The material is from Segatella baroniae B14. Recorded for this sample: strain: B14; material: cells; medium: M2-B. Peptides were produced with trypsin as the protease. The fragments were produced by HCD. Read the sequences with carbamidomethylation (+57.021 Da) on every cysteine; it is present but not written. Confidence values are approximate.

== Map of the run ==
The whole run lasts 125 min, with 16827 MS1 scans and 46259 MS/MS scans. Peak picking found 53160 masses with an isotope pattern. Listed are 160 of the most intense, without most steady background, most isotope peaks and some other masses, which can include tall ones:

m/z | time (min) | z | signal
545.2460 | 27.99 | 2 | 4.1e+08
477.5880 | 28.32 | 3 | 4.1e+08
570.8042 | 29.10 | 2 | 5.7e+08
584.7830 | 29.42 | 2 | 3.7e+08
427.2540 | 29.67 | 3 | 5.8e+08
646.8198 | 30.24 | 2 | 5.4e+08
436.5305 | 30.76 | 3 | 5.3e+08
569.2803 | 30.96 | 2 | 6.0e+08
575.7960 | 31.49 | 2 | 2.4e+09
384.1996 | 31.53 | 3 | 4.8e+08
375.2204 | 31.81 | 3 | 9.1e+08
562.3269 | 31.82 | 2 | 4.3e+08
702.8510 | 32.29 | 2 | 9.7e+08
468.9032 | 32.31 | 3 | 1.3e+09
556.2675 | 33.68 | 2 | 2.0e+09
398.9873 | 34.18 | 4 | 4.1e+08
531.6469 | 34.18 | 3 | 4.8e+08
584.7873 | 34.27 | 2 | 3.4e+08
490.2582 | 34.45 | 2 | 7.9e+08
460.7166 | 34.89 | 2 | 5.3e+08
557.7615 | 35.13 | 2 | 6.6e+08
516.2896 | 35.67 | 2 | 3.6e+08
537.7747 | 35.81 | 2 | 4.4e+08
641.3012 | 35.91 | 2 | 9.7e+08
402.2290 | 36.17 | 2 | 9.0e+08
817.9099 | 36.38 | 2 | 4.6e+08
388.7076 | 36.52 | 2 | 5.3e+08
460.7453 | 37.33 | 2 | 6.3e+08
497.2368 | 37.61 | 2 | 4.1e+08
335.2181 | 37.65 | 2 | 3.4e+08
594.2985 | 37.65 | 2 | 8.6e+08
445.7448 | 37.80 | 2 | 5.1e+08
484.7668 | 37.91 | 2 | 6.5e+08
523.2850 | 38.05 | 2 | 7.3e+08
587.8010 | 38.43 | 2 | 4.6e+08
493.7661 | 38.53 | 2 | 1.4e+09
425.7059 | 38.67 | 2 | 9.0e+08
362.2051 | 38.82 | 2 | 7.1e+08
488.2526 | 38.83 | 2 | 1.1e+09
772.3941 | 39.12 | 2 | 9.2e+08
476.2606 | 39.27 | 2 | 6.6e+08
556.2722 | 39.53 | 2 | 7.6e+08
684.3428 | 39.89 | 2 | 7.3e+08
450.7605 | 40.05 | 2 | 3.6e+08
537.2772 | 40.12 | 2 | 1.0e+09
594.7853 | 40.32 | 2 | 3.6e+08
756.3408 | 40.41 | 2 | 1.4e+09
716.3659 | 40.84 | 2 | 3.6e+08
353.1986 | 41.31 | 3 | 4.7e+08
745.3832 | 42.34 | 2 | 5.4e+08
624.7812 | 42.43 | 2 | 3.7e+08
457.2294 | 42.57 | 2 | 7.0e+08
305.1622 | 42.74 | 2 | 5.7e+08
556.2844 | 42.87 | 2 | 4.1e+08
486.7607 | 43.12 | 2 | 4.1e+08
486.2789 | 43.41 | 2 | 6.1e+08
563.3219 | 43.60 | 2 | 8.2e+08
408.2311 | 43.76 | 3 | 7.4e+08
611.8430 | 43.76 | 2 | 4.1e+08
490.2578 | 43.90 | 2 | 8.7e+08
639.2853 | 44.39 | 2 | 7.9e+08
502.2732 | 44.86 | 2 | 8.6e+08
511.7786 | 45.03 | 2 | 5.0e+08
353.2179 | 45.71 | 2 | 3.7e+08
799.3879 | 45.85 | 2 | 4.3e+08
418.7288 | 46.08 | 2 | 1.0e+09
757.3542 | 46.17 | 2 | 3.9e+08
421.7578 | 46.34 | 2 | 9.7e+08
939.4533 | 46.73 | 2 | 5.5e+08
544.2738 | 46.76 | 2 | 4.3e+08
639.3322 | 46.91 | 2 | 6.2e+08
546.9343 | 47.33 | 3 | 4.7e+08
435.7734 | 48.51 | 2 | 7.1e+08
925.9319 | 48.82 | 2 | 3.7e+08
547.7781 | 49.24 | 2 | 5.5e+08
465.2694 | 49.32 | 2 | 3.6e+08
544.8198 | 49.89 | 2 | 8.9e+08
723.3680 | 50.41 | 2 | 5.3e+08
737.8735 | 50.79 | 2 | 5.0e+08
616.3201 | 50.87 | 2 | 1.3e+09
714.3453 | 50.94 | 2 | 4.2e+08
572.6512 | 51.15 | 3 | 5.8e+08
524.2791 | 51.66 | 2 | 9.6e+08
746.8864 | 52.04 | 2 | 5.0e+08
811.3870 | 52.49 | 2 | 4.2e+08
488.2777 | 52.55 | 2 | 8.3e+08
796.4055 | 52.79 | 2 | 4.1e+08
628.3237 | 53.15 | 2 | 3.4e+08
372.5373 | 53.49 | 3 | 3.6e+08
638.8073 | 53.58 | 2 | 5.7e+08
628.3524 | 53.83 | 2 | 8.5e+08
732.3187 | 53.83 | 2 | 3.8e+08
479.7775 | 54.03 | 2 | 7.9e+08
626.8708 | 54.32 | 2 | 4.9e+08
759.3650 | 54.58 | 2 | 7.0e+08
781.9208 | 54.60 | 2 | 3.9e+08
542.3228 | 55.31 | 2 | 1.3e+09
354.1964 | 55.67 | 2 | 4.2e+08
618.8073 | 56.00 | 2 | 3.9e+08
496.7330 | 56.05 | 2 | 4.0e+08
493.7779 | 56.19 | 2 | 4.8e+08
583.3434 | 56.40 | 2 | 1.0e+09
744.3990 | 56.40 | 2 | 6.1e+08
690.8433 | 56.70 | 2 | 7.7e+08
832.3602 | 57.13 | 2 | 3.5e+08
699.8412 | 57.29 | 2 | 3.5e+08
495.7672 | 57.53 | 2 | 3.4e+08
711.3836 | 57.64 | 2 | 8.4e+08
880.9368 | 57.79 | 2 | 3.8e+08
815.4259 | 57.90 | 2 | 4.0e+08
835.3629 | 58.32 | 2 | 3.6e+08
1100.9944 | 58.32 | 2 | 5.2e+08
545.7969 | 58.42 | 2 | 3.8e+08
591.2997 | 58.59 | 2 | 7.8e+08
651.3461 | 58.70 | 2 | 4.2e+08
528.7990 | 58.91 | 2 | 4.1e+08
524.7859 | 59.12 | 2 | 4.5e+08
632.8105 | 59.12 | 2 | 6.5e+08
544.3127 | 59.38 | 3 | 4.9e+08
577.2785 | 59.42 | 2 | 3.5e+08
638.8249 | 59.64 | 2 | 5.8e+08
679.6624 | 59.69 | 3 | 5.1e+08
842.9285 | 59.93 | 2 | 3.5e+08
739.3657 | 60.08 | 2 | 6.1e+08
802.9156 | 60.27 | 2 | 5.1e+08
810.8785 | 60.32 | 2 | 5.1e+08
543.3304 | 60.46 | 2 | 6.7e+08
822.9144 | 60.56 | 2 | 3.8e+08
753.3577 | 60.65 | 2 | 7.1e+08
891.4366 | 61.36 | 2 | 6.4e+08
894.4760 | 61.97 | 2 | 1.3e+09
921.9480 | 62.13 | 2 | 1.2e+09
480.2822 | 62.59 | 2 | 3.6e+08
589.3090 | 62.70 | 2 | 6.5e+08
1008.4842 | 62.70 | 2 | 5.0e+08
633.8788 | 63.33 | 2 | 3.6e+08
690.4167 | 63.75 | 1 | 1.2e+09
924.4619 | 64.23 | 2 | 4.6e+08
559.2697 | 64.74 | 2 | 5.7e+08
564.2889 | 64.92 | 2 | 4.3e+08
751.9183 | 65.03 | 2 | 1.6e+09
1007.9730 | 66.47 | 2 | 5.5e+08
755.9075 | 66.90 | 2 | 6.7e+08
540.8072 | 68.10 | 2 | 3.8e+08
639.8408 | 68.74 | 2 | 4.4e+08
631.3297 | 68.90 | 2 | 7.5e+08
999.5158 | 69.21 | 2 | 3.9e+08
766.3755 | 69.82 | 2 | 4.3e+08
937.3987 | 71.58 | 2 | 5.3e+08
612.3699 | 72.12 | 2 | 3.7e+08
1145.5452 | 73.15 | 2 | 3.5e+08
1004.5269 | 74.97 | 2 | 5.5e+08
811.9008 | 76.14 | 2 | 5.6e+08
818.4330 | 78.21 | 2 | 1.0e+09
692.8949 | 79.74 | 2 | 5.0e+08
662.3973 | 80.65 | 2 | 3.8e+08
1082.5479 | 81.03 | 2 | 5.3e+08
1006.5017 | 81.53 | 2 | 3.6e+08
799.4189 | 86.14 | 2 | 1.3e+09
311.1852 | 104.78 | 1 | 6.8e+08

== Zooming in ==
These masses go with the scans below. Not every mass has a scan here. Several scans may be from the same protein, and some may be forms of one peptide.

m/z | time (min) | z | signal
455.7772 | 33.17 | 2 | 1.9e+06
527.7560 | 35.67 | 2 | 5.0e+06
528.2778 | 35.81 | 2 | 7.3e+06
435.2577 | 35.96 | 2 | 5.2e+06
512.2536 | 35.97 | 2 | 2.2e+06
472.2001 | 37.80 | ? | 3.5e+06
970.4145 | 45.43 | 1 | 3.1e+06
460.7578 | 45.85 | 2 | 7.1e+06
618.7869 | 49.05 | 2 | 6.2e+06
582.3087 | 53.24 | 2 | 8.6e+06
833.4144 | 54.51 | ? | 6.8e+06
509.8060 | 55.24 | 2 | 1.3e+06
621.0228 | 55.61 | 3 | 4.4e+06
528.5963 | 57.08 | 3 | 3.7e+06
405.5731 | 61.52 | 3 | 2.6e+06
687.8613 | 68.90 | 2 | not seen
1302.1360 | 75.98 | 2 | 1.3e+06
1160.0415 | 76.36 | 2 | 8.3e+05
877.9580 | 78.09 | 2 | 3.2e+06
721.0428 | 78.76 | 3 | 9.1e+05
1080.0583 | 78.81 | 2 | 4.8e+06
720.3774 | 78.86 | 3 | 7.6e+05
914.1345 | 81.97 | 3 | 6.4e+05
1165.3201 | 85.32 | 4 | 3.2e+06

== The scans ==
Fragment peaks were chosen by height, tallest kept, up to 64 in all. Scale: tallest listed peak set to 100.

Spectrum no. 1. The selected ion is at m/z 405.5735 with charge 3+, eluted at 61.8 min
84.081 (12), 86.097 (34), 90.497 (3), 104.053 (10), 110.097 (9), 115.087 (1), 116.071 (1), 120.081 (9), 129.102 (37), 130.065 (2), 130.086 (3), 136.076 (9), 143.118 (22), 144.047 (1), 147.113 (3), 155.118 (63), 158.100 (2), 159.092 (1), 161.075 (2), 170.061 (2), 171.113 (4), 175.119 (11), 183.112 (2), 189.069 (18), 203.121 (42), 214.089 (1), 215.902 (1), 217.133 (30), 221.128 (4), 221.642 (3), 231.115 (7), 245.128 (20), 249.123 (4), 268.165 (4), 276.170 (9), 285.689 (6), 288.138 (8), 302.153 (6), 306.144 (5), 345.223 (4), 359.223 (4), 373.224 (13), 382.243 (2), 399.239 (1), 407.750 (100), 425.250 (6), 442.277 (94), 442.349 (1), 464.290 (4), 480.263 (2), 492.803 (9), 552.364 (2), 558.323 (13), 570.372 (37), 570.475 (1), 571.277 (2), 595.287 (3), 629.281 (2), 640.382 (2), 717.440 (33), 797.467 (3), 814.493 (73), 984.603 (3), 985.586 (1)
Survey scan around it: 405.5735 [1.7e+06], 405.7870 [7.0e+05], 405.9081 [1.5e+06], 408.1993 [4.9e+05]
First choice: VMGLPFKPGIR (near certain)
Source protein: Phosphoribosylaminoimidazolecarboxamide formyltransferase/IMP cyclohydrolase (purH_2, D8E024, Segatella baroniae)
Marked peaks:
ion	m/z
imm. K-NH3	84.081
imm. L/I	86.097
imm. M	104.053
imm. F	120.081
GL-CO internal	143.118
MG-CO internal	161.075
GL internal	171.113
y1	175.119
MG internal	189.069
a2	203.121
PF-CO internal	217.133
y4^2	221.642
b2	231.115
PF internal	245.128
GLP internal	268.165
FK internal	276.170
y5^2	285.689
b3	288.138
MGL internal	302.153
y3	345.223
y6^2	359.223
PFK internal	373.224
y7-NH3^2	399.239
y7^2	407.750
y4-NH3	425.250
y4	442.277
y8^2	464.290
b5-H2O	480.263
y9^2	492.803
y10^2	558.323
y5	570.372
PFKPGI internal	640.382
y6	717.440
y7-NH3	797.467
y7	814.493
y9	984.603

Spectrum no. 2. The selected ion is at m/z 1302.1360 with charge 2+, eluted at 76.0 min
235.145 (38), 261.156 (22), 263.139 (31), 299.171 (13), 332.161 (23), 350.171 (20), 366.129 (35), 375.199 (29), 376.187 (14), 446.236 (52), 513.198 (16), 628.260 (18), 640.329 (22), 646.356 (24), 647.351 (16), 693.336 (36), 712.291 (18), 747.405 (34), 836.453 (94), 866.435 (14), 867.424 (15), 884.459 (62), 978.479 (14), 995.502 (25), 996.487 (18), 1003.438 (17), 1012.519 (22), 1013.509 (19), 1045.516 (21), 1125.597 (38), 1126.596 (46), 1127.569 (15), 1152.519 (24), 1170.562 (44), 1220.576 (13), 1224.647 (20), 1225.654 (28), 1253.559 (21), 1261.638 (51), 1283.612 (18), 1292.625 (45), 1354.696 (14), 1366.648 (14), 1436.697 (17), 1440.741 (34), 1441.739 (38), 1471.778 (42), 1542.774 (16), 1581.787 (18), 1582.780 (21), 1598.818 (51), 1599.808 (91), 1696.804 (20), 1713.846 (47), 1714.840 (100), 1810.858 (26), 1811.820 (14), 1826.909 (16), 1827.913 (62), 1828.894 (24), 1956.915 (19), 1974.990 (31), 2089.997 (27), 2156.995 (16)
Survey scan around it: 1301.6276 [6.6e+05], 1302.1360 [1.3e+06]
First choice: not identified
Seems to contain ions of: YVSYDFLDGTSEVLQHTSIANNK (2+, m/z 1301.13): y2 261.156, b2 263.139, b3 350.171, y3 375.199, y4 446.236, b5 628.260, y6 646.356, y8 884.459, b8 1003.438, y9 1012.519, y10 1125.597, y13 1440.741, y15 1598.818, y16 1713.846

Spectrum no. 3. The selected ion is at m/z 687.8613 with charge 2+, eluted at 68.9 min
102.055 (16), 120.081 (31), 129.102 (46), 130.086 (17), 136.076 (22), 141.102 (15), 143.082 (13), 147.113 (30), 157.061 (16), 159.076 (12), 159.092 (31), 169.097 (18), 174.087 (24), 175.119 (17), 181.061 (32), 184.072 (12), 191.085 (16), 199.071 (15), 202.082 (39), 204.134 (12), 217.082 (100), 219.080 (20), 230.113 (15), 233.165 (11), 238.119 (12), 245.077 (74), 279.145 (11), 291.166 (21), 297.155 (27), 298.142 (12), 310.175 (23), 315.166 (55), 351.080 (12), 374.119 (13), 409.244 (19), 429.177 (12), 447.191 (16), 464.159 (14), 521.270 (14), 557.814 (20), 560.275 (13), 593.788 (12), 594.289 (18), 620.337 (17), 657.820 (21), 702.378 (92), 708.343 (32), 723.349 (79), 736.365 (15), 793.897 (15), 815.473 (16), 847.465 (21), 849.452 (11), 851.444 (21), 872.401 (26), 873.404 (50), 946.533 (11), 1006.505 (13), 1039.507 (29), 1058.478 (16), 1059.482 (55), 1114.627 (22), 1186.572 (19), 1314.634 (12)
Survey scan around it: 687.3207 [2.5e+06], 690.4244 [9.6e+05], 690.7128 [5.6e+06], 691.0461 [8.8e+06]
First choice: SMLDLIPSGSVQK (likely)
Source protein: TonB-dependent receptor domain protein (PBR_1827, D8DUS6, Segatella baroniae), if the peptide is right
Marked peaks:
ion	m/z
y1-H2O	129.102
y1-NH3	130.086
y1	147.113
a2	191.085
b2	219.080
b4-H2O	429.177
b4	447.191
b5	560.275
y7	702.378
Likely interfering peptide: DEETGLTGAFGMKPGFMSGK (3+, m/z 687.32): y2 204.134, b2 245.077, y3 291.166, b3 374.119, y7 723.349, y8 851.444, y10 1039.507, y11 1186.572, y13 1314.634

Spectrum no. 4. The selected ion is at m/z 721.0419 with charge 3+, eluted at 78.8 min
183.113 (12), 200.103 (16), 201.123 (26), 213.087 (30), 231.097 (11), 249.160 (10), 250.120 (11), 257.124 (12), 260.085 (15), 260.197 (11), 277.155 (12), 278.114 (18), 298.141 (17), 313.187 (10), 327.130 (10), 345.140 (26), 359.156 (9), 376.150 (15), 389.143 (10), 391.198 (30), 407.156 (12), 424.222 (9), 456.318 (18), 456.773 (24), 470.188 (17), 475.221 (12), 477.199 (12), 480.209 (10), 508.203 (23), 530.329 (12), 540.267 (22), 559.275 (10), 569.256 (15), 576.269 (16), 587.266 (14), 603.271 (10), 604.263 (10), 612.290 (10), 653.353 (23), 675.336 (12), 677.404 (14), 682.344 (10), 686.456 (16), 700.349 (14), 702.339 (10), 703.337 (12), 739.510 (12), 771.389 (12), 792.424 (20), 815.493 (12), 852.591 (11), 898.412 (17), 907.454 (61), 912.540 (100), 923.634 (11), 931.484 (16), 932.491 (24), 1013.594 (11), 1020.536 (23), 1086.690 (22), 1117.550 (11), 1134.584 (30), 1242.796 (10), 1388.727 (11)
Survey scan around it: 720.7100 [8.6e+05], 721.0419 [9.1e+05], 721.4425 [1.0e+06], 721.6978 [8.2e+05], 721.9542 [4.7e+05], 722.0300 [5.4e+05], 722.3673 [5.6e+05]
First choice: EVSDGVIAPDYTPEALEILK selected as M+2 (very likely)
Source protein: Phosphoribosylaminoimidazolecarboxamide formyltransferase/IMP cyclohydrolase (purH_2, D8E024, Segatella baroniae)
Marked peaks:
ion	m/z
a2	201.123
SDG internal	260.085
y2	260.197
b3-H2O	298.141
VSDG internal	359.156
PDY internal	376.150
y8^2	456.773
b5-H2O	470.188
PDYT internal	477.199
PEALE internal	540.267
a6	559.275
b6-H2O	569.256
b6	587.266
PEALEI internal	653.353
b7-H2O	682.344
b7	700.349
b8	771.389
y7	815.493
y8	912.540
y9	1013.594
y12	1388.727

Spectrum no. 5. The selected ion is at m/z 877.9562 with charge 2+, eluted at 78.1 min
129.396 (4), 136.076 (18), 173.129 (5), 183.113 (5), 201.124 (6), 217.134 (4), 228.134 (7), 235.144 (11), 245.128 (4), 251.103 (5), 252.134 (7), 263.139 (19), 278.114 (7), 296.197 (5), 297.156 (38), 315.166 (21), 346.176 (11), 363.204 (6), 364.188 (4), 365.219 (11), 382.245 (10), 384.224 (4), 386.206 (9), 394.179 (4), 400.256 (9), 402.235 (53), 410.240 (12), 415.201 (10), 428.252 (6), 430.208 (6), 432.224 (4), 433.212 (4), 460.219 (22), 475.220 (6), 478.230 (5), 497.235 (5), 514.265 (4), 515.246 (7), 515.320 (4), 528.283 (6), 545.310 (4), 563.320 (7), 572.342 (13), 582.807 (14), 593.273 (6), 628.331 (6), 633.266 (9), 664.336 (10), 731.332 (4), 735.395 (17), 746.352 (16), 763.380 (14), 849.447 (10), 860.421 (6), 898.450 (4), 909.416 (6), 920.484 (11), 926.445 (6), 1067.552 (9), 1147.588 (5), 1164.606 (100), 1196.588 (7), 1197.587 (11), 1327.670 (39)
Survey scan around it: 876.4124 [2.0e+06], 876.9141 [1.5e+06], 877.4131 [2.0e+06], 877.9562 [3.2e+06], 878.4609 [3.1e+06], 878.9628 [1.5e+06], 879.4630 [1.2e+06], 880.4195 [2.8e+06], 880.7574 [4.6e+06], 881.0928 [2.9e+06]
First choice: GGISIYPFANYGLPGTK (near certain)
Source protein: NADPH-dependent 7-cyano-7-deazaguanine reductase (queF, D8DUR5, Segatella baroniae)
Marked peaks:
ion	m/z
imm. Y	136.076
IS-CO internal	173.129
IS-H2O internal	183.113
IS internal	201.124
PF-CO internal	217.134
b3	228.134
PF internal	245.128
NY internal	278.114
b4-H2O	297.156
b4	315.166
SIY-H2O internal	346.176
SIY internal	364.188
y4-H2O	384.224
a5	400.256
y4	402.235
b5-H2O	410.240
b5	428.252
PFAN internal	430.208
y5	515.320
y6	572.342
y11^2	582.807
PFANY internal	593.273
y12^2	664.336
y8	849.447
y9	920.484
y10	1067.552
y11-NH3	1147.588
y11	1164.606
y12	1327.670

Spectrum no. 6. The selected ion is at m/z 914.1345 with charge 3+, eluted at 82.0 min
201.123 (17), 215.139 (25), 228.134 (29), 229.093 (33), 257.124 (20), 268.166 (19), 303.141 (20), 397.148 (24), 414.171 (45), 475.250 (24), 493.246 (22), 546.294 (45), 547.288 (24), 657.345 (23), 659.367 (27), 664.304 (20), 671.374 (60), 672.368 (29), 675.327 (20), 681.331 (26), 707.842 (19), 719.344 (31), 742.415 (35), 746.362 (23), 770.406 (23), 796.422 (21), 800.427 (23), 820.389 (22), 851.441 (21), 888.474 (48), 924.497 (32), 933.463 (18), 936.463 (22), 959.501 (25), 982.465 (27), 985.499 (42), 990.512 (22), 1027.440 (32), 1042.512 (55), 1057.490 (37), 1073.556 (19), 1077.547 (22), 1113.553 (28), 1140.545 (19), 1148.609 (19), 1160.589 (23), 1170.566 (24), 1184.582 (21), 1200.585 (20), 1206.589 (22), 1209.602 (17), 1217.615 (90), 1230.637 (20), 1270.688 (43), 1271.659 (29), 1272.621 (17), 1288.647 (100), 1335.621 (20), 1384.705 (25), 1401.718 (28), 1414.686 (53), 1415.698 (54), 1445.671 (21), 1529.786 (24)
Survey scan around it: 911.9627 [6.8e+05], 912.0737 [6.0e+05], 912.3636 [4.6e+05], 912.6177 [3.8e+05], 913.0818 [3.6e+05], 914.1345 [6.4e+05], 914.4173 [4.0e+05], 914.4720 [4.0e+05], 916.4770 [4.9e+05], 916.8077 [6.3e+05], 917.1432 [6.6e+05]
First choice: unknown

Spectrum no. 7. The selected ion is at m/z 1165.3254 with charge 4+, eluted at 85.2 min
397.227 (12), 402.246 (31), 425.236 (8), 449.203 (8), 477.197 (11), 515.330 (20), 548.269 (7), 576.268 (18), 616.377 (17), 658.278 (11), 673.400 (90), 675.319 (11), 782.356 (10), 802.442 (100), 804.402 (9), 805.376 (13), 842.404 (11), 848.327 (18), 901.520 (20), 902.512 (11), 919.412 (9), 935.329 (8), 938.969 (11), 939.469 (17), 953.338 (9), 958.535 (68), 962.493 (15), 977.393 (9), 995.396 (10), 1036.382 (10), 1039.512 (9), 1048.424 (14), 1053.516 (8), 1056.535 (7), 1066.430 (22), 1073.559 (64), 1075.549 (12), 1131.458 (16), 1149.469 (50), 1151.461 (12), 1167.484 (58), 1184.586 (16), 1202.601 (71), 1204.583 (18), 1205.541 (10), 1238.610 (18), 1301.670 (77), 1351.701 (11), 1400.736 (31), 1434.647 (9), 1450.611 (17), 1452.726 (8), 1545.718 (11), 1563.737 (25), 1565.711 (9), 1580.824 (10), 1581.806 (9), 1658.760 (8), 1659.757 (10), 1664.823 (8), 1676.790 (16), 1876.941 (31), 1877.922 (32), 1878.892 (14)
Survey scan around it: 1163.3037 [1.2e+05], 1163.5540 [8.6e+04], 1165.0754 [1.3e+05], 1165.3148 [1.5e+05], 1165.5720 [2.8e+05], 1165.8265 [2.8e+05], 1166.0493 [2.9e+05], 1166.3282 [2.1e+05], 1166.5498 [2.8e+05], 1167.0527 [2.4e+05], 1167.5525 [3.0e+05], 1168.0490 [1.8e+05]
First choice: unassigned

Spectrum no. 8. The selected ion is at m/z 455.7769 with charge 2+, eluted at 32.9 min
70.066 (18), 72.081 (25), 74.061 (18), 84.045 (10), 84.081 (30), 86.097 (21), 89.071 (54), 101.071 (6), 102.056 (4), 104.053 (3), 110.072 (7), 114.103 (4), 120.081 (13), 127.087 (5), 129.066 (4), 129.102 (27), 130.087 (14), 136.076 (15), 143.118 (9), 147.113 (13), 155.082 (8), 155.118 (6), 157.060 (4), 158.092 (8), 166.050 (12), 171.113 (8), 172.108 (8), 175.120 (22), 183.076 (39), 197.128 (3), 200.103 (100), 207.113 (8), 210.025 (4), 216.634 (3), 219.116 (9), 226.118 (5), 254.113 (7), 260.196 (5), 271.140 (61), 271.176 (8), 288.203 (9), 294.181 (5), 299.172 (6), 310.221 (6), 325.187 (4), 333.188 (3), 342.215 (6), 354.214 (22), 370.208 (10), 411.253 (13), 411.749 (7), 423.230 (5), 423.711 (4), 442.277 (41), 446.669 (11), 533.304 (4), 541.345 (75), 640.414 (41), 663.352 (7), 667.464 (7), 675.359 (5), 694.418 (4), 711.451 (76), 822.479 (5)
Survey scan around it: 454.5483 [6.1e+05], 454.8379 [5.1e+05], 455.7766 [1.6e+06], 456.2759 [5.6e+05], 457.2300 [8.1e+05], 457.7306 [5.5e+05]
First choice: no peptide assigned

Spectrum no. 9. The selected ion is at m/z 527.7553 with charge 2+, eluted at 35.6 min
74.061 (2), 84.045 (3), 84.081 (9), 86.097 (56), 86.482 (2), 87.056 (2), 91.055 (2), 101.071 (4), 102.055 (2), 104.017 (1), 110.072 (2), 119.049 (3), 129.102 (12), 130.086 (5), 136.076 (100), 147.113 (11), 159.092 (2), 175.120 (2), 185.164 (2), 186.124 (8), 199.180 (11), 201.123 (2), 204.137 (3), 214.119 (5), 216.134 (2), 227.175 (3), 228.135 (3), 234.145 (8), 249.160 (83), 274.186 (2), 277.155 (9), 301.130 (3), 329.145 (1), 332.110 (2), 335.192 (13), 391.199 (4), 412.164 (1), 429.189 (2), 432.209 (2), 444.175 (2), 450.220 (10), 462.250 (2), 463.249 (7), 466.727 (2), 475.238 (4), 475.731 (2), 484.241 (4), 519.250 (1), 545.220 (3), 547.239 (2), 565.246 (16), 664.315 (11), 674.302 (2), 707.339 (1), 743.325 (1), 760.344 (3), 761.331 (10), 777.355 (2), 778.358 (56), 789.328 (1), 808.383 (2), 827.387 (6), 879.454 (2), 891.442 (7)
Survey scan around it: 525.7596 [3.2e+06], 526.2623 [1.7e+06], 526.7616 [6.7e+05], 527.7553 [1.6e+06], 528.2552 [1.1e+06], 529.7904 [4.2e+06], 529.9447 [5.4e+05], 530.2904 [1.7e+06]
First choice: YINVDDTSK (near certain)
Source protein: Phosphatidylserine decarboxylase-like protein (PBR_1698, D8DVU0, Segatella baroniae)
Marked peaks:
ion	m/z
imm. T	74.061
imm. K-NH3	84.081
imm. L/I	86.097
imm. N	87.056
y1-H2O	129.102
y1-NH3	130.086
imm. Y	136.076
y1	147.113
NV-CO internal	186.124
NV internal	214.119
y2-H2O	216.134
IN internal	228.135
y2	234.145
a2	249.160
b2	277.155
NVD internal	329.145
DDT internal	332.110
y3	335.192
b3	391.199
y4-H2O	432.209
NVDD internal	444.175
y4	450.220
y5-H2O	547.239
y5	565.246
y6	664.315
y7-H2O	760.344
y7-NH3	761.331
y7	778.358
y8	891.442

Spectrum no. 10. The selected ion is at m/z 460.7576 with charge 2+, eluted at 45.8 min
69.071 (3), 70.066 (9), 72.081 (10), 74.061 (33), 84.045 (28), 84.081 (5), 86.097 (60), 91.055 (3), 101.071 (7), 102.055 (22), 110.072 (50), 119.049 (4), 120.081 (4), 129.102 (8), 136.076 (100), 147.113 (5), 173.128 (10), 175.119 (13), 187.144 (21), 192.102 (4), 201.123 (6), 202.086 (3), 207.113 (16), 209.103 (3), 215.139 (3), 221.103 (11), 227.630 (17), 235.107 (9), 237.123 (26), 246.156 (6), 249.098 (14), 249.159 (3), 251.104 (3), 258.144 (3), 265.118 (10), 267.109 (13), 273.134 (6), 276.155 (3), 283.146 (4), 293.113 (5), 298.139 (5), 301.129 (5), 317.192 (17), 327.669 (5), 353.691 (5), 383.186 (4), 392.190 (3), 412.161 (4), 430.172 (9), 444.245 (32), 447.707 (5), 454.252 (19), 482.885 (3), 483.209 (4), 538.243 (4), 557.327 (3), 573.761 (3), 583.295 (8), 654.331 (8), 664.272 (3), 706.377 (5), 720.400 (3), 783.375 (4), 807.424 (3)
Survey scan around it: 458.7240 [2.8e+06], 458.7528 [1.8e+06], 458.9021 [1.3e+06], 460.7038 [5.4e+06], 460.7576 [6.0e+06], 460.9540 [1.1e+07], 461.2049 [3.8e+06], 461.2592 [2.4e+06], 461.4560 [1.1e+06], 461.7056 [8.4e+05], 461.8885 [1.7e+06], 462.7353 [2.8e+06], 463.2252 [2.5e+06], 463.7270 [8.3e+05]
First choice: ISYIPAEK (near certain)
Source protein: NADPH-dependent 7-cyano-7-deazaguanine reductase (queF, D8DUR5, Segatella baroniae)
Marked peaks:
ion	m/z
imm. P	70.066
imm. E-H2O	84.045
imm. K-NH3	84.081
imm. L/I	86.097
imm. E	102.055
y1-H2O	129.102
imm. Y	136.076
y1	147.113
a2	173.128
b2	201.123
y2-H2O	258.144
y2	276.155
PAE internal	298.139
y4	444.245
y5	557.327
y7	807.424
Likely interfering peptide: TYEHYAYEEAEHAAR (4+, m/z 460.70): y1 175.119, y2 246.156, b2 265.118, y3 317.192, y4 454.252, y5 583.295, y6 654.331, y7 783.375

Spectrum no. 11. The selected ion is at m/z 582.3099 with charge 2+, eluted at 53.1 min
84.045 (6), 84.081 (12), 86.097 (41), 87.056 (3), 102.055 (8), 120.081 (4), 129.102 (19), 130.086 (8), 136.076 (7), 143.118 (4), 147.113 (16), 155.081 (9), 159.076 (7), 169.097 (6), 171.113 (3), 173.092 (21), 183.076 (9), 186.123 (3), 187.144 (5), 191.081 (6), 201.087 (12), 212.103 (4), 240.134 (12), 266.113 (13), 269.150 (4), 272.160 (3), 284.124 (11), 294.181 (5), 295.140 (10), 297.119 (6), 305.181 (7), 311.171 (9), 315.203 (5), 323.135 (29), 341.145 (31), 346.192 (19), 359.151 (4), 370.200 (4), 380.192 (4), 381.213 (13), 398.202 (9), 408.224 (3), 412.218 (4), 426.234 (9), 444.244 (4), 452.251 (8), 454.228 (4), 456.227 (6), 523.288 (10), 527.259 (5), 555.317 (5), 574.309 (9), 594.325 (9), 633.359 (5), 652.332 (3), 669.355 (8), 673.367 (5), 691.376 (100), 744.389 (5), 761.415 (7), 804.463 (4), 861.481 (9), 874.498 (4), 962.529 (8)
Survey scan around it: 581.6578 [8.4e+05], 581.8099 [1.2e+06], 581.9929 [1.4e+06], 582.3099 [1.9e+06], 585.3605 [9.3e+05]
First choice: EATGLPAAASFK selected as M+1 (near certain)
Source protein: Phosphoribosylaminoimidazolecarboxamide formyltransferase/IMP cyclohydrolase (purH_2, D8E024, Segatella baroniae)
Marked peaks:
ion	m/z
imm. E-H2O	84.045
imm. K-NH3	84.081
imm. L/I	86.097
a1	102.055
imm. F	120.081
y1-H2O	129.102
y1-NH3	130.086
GL-CO internal	143.118
y1	147.113
TG internal	159.076
PA internal	169.097
GL internal	171.113
a2	173.092
b2-H2O	183.076
b2	201.087
PAA internal	240.134
TGL internal	272.160
b3-H2O	284.124
y2	294.181
PAAA internal	311.171
b4-H2O	341.145
y7^2	346.192
y3	381.213
PAAAS internal	398.202
y4	452.251
b5-H2O	454.228
y5	523.288
y6	594.325
y7-H2O	673.367
y7	691.376
y8	804.463
y9	861.481
y10	962.529

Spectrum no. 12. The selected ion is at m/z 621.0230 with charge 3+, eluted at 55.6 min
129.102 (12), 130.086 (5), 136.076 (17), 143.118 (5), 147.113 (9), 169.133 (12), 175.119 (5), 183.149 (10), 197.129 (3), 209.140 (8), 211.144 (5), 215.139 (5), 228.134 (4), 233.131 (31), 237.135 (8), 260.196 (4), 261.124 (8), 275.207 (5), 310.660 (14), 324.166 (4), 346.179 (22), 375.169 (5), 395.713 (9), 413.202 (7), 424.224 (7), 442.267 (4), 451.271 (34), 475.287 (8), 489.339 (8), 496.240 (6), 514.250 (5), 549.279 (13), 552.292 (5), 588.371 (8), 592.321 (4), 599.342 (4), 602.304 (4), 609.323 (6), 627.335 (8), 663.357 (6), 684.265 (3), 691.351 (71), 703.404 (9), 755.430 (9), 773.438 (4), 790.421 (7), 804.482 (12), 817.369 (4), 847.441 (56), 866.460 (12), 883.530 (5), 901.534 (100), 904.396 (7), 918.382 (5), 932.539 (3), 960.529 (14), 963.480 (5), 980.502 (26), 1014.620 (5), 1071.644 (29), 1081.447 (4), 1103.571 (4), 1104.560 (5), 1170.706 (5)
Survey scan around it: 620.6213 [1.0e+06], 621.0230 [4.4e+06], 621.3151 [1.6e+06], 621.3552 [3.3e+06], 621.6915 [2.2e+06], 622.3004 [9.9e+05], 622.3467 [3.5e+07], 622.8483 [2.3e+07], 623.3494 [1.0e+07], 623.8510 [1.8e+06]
First choice: HVSPAGAAVGLPLSDTLKK (near certain)
Source protein: Phosphoribosylaminoimidazolecarboxamide formyltransferase/IMP cyclohydrolase (purH_2, D8E024, Segatella baroniae)
Marked peaks:
ion	m/z
y1-H2O	129.102
y1-NH3	130.086
y1	147.113
LP-CO internal	183.149
TL-H2O internal	197.129
a2	209.140
LP internal	211.144
TL internal	215.139
AVG internal	228.134
b2	237.135
y2	275.207
b7^2	310.660
b3	324.166
b8^2	346.179
b9^2	395.713
PLSD internal	413.202
b10^2	424.224
y8-H2O^2	442.267
y8^2	451.271
y4	489.339
PLSDT internal	514.250
b6	549.279
b7-H2O	602.304
PLSDTL internal	627.335
a8	663.357
b8	691.351
b9	790.421
y7	804.482
b10	847.441
y8-H2O	883.530
y8	901.534
b11	960.529
y9	1014.620
y10	1071.644
y11	1170.706

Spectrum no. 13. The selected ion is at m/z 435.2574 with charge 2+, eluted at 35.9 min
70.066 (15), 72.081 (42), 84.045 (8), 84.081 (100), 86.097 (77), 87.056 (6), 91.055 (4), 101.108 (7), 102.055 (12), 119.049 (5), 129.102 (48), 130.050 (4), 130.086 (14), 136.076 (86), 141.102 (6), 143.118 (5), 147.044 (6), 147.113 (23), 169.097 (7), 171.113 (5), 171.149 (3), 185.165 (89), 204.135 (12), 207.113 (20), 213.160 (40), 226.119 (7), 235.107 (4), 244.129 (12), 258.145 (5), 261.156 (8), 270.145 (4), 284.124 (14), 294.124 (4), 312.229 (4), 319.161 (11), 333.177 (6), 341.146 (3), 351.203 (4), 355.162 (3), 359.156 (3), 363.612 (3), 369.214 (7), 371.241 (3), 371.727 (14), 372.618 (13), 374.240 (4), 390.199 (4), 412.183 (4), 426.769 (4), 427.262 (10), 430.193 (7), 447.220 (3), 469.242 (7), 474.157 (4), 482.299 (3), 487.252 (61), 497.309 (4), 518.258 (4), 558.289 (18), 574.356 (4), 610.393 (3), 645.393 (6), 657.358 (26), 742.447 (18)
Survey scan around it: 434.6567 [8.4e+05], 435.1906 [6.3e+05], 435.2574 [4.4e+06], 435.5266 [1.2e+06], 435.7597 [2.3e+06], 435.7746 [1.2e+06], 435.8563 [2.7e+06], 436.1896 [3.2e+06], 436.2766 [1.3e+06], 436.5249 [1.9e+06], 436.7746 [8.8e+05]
First choice: LVVAPADGK (near certain)
Source protein: Phosphatidylserine decarboxylase-like protein (PBR_1698, D8DVU0, Segatella baroniae)
Marked peaks:
ion	m/z
imm. P	70.066
imm. V	72.081
imm. K-NH3	84.081
imm. L/I	86.097
imm. K	101.108
y1-H2O	129.102
y1-NH3	130.086
AP-CO internal	141.102
VA-CO internal	143.118
y1	147.113
AP internal	169.097
VA internal	171.113
a2	185.165
y2	204.135
b2	213.160
y5^2	244.129
PAD internal	284.124
b3	312.229
y3	319.161
PADG internal	341.146
APAD internal	355.162
y4	390.199
y5-H2O	469.242
y5	487.252
y6	558.289
y7	657.358

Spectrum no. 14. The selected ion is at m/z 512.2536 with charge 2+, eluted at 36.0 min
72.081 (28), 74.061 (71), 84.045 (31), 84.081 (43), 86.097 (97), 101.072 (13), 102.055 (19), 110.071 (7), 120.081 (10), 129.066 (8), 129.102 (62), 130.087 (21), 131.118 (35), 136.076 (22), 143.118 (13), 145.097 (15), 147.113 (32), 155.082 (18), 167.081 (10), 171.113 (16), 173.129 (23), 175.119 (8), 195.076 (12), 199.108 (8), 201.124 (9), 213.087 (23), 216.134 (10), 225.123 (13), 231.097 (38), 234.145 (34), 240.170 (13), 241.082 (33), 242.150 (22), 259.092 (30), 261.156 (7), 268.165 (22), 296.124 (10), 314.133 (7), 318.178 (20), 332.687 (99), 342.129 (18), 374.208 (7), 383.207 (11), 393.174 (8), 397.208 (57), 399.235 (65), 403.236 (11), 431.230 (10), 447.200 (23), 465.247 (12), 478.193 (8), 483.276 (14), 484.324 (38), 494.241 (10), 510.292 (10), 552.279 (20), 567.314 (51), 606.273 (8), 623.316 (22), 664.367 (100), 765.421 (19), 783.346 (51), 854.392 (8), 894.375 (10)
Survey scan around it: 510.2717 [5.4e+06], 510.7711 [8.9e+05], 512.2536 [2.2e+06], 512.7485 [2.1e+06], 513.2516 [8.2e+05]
First choice: EETPGIYSK (near certain)
Source protein: TonB-dependent receptor domain protein (PBR_1827, D8DUS6, Segatella baroniae)
Marked peaks:
ion	m/z
imm. T	74.061
imm. E-H2O	84.045
imm. K-NH3	84.081
imm. L/I	86.097
a1	102.055
y1-H2O	129.102
y1-NH3	130.087
imm. Y	136.076
GI-CO internal	143.118
y1	147.113
PG internal	155.082
GI internal	171.113
TP internal	199.108
y2-H2O	216.134
a2	231.097
y2	234.145
b2-H2O	241.082
b2	259.092
PGI internal	268.165
y6^2	332.687
b3-H2O	342.129
y7-H2O^2	374.208
y7^2	383.207
y3	397.208
PGIY internal	431.230
y4	510.292
y5	567.314
y6	664.367
y7	765.421

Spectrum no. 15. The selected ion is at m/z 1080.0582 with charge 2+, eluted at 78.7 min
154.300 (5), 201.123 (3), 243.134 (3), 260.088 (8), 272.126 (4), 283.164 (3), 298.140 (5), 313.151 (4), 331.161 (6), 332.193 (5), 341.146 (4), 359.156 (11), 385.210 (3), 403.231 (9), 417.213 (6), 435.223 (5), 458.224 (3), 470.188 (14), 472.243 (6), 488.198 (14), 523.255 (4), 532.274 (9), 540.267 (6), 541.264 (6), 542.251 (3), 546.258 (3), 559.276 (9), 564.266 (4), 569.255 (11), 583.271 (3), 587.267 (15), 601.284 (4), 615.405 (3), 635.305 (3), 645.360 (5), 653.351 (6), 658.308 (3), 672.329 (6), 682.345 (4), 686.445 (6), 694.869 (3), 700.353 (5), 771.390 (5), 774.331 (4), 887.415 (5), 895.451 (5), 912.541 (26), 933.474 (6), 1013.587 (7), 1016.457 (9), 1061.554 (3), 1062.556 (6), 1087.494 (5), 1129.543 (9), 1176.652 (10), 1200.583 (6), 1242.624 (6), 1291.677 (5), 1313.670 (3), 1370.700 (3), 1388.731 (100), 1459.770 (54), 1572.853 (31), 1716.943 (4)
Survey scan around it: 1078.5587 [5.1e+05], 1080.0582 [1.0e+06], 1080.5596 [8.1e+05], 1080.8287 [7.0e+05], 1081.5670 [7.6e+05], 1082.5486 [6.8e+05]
First choice: EVSDGVIAPDYTPEALEILK (near certain)
Source protein: Phosphoribosylaminoimidazolecarboxamide formyltransferase/IMP cyclohydrolase (purH_2, D8E024, Segatella baroniae)
Marked peaks:
ion	m/z
a2	201.123
LE internal	243.134
SDG internal	260.088
DGV internal	272.126
b3-H2O	298.140
VSDG internal	359.156
DGVI internal	385.210
b5-H2O	470.188
b5	488.198
PEALE internal	540.267
a6	559.276
b6-H2O	569.255
b6	587.267
y5	615.405
PEALEI internal	653.351
b7-H2O	682.345
y6	686.445
y12^2	694.869
b7	700.353
b8	771.390
y8	912.541
y9	1013.587
y10	1176.652
y11	1291.677
y12	1388.731
y13	1459.770
y14	1572.853

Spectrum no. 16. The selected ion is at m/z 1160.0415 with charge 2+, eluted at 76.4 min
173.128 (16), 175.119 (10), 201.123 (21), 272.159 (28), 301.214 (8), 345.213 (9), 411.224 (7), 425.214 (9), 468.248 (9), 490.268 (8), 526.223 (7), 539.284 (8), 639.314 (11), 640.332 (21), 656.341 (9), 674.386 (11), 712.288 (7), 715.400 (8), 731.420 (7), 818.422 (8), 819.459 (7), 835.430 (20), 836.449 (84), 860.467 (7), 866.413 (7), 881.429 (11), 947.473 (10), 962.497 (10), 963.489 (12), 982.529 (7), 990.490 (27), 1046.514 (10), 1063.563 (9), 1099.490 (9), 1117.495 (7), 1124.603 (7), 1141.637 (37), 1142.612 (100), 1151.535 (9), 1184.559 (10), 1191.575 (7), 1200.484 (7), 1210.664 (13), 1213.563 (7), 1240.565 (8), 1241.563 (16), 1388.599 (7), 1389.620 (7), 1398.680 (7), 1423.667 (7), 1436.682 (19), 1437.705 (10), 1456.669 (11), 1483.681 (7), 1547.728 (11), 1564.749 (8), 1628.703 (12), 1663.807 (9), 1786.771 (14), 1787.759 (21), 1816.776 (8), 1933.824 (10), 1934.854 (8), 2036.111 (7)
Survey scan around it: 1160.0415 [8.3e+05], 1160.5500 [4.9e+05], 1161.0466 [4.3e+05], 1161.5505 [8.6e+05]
First choice: no peptide assigned

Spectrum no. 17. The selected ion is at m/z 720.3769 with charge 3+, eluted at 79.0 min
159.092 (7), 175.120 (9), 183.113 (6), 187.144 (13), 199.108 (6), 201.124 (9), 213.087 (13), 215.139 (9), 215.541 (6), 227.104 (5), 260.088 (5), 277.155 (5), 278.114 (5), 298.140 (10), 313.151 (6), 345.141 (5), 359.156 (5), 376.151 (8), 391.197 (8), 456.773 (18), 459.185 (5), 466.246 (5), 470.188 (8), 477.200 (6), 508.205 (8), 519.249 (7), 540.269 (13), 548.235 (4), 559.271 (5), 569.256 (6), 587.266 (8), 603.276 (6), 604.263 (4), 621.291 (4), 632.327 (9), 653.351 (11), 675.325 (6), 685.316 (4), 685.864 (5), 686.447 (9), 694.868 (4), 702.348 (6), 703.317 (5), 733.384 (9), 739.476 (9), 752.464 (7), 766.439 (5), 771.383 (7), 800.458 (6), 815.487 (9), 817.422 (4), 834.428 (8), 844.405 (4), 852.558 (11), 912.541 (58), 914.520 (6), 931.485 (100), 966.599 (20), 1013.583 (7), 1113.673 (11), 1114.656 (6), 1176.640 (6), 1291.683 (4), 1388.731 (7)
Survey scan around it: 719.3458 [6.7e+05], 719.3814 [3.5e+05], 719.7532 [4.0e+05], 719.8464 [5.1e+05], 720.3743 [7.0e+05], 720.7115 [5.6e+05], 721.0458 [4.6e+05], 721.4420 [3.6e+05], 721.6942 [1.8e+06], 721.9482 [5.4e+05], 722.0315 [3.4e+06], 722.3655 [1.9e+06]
Same neutral mass as scan 15, at another charge and at about the same time. The peaks in common include scan 15's b8, y6, y8, y9, y10, y11, y12 and y12^2.
First choice: EVSDGVIAPDYTPEALEILK (very likely)
Source protein: Phosphoribosylaminoimidazolecarboxamide formyltransferase/IMP cyclohydrolase (purH_2, D8E024, Segatella baroniae)
Marked peaks:
ion	m/z
y3^2	187.144
a2	201.124
SDG internal	260.088
b3-H2O	298.140
VSDG internal	359.156
PDY internal	376.151
y8^2	456.773
b5-H2O	470.188
PDYT internal	477.200
PEALE internal	540.269
a6	559.271
b6-H2O	569.256
b6	587.266
PEALEI internal	653.351
y12-H2O^2	685.864
y6	686.447
y12^2	694.868
b8	771.383
y7	815.487
y8	912.541
y9	1013.583
y10	1176.640
y11	1291.683
y12	1388.731

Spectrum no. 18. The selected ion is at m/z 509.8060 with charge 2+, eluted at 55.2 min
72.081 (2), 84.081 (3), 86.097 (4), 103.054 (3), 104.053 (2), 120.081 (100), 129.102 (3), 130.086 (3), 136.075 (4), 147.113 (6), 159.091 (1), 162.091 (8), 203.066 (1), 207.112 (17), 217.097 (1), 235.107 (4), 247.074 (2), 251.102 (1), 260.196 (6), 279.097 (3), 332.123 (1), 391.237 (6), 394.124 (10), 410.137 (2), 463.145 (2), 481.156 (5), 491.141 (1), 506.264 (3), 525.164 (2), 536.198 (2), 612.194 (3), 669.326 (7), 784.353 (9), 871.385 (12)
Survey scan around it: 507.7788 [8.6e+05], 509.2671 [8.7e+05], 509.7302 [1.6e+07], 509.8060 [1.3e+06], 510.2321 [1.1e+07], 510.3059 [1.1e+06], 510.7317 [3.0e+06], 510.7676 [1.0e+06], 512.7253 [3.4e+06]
First choice: VAFDLGLRK (toss-up)
Source protein: Small ribosomal subunit protein uS11 (rpsK, D8E036, Segatella baroniae), if the peptide is right
Marked peaks:
ion	m/z
imm. V	72.081
imm. K-NH3	84.081
imm. L/I	86.097
imm. F	120.081
y1-H2O	129.102
y1-NH3	130.086
y1	147.113
Likely interfering peptide: FSDYDMLK (2+, m/z 509.73): b2 235.107, y2 260.196, y3 391.237, y4 506.264, y5 669.326, y6 784.353, y7 871.385

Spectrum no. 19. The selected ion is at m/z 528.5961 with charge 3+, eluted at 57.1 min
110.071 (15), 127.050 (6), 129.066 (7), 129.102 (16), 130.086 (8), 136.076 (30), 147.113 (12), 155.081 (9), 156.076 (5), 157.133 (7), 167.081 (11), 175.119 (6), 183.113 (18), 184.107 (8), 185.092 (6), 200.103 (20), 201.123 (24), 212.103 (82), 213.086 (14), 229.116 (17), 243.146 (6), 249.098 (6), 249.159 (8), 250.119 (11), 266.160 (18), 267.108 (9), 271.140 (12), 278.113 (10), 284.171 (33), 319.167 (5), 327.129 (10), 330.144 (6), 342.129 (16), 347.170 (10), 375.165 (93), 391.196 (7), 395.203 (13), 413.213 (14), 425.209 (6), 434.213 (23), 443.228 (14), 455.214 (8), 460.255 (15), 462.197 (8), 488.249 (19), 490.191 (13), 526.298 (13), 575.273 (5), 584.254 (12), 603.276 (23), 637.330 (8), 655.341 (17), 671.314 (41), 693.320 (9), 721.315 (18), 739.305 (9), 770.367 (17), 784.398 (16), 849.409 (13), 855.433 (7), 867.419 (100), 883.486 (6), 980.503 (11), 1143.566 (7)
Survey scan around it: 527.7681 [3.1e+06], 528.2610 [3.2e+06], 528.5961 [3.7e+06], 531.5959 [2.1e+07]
First choice: IDPNYIPDEIEHK selected as M+1 (near certain)
Source protein: Phosphoribosylaminoimidazolecarboxamide formyltransferase/IMP cyclohydrolase (purH_2, D8E024, Segatella baroniae)
Marked peaks:
ion	m/z
imm. H	110.071
y1-H2O	129.102
y1-NH3	130.086
imm. Y	136.076
y1	147.113
a2	201.123
b2	229.116
y2-H2O	266.160
y2	284.171
y5-H2O^2	319.167
DPN internal	327.129
PDE internal	342.129
PNY internal	375.165
NYI internal	391.196
y3-H2O	395.203
y3	413.213
y7-H2O^2	425.209
y7^2	434.213
IPDE internal	455.214
PNYI internal	488.249
DPNY internal	490.191
y4	526.298
PDEIE internal	584.254
b5	603.276
y5-H2O	637.330
y5	655.341
PDEIEH internal	721.315
y6	770.367
y7-H2O	849.409
y7	867.419
y8	980.503
y9	1143.566

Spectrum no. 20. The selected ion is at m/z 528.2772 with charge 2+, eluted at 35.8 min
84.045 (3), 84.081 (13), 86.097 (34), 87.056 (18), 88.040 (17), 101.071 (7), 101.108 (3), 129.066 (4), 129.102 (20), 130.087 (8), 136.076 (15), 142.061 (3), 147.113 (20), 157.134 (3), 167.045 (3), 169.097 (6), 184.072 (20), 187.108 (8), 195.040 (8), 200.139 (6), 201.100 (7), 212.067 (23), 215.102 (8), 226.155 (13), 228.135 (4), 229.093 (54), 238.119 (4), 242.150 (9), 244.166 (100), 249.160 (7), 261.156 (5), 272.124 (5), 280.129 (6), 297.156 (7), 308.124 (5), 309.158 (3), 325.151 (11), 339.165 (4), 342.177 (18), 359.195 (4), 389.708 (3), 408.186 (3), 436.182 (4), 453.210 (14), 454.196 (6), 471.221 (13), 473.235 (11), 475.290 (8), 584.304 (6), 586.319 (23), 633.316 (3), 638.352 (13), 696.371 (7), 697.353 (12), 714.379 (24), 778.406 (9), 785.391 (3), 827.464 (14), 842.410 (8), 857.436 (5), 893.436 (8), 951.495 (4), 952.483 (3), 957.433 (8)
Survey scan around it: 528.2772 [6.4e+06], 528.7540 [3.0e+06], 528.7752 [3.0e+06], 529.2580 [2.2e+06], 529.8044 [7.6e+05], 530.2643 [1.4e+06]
First choice: NNIQLNDPK (near certain)
Source protein: Phosphoribosylaminoimidazolecarboxamide formyltransferase/IMP cyclohydrolase (purH_2, D8E024, Segatella baroniae)
Marked peaks:
ion	m/z
imm. Q-NH3	84.045
imm. K-NH3	84.081
imm. L/I	86.097
a1	87.056
imm. D	88.040
imm. Q	101.071
imm. K	101.108
y1-H2O	129.102
y1-NH3	130.087
y1	147.113
NI-CO internal	200.139
a2	201.100
b2-NH3	212.067
y2-H2O	226.155
NI internal	228.135
b2	229.093
IQ internal	242.150
y2	244.166
b3-NH3	325.151
b3	342.177
y3	359.195
b4-NH3	453.210
QLND internal	471.221
y4	473.235
y5	586.319
y6-H2O	696.371
y6	714.379
y7	827.464
Likely interfering peptide: VDGM[Oxidation]YGSAIK (2+, m/z 528.75): b2 215.102, b3 272.124, y5 475.290, y6 638.352, y7 785.391, y8 842.410, y9 957.433

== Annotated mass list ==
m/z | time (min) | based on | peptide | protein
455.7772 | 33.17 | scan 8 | unknown | -
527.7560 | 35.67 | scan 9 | YINVDDTSK | Phosphatidylserine decarboxylase-like protein (D8DVU0)
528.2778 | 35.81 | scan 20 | NNIQLNDPK | Phosphoribosylaminoimidazolecarboxamide formyltransferase/IMP cyclohydrolase (D8E024)
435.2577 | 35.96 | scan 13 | LVVAPADGK | Phosphatidylserine decarboxylase-like protein (D8DVU0)
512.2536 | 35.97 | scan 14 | EETPGIYSK | TonB-dependent receptor domain protein (D8DUS6)
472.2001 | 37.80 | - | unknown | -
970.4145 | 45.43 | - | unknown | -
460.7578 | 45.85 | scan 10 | ISYIPAEK | queF
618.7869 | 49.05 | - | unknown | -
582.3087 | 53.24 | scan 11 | EATGLPAAASFK selected as M+1 | Phosphoribosylaminoimidazolecarboxamide formyltransferase/IMP cyclohydrolase (D8E024)
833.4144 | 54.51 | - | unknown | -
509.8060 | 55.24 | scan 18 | VAFDLGLRK (uncertain) | rpsK, if the peptide is right
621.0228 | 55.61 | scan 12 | HVSPAGAAVGLPLSDTLKK | Phosphoribosylaminoimidazolecarboxamide formyltransferase/IMP cyclohydrolase (D8E024)
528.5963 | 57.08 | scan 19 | IDPNYIPDEIEHK selected as M+1 | Phosphoribosylaminoimidazolecarboxamide formyltransferase/IMP cyclohydrolase (D8E024)
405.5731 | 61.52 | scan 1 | VMGLPFKPGIR | Phosphoribosylaminoimidazolecarboxamide formyltransferase/IMP cyclohydrolase (D8E024)
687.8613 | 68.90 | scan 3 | SMLDLIPSGSVQK (uncertain) | TonB-dependent receptor domain protein (D8DUS6), if the peptide is right
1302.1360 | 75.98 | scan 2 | unknown | -
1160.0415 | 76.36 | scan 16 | unknown | -
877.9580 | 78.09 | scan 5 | GGISIYPFANYGLPGTK | queF
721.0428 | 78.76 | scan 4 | EVSDGVIAPDYTPEALEILK selected as M+2 | Phosphoribosylaminoimidazolecarboxamide formyltransferase/IMP cyclohydrolase (D8E024)
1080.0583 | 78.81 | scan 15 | EVSDGVIAPDYTPEALEILK | Phosphoribosylaminoimidazolecarboxamide formyltransferase/IMP cyclohydrolase (D8E024)
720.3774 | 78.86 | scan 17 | EVSDGVIAPDYTPEALEILK | Phosphoribosylaminoimidazolecarboxamide formyltransferase/IMP cyclohydrolase (D8E024)
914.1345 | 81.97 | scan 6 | unknown | -
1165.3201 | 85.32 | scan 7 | unknown | -

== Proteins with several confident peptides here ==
- Scans 1, 4, 11, 12, 15, 17, 19 and 20: 6 peptides of Phosphoribosylaminoimidazolecarboxamide formyltransferase/IMP cyclohydrolase (purH_2, D8E024, Segatella baroniae). These scans cover residues 56-86, 137-156, 168-180, 192-200 and 275-285 of its 394 residues.
- Scans 5 and 10: 2 peptides of NADPH-dependent 7-cyano-7-deazaguanine reductase (queF, D8DUR5, Segatella baroniae). These scans cover residues 69-76 and 127-143 of its 159 residues.
- Scans 9 and 13: 2 peptides of Phosphatidylserine decarboxylase-like protein (PBR_1698, D8DVU0, Segatella baroniae). These scans cover residues 48-65 of its 209 residues.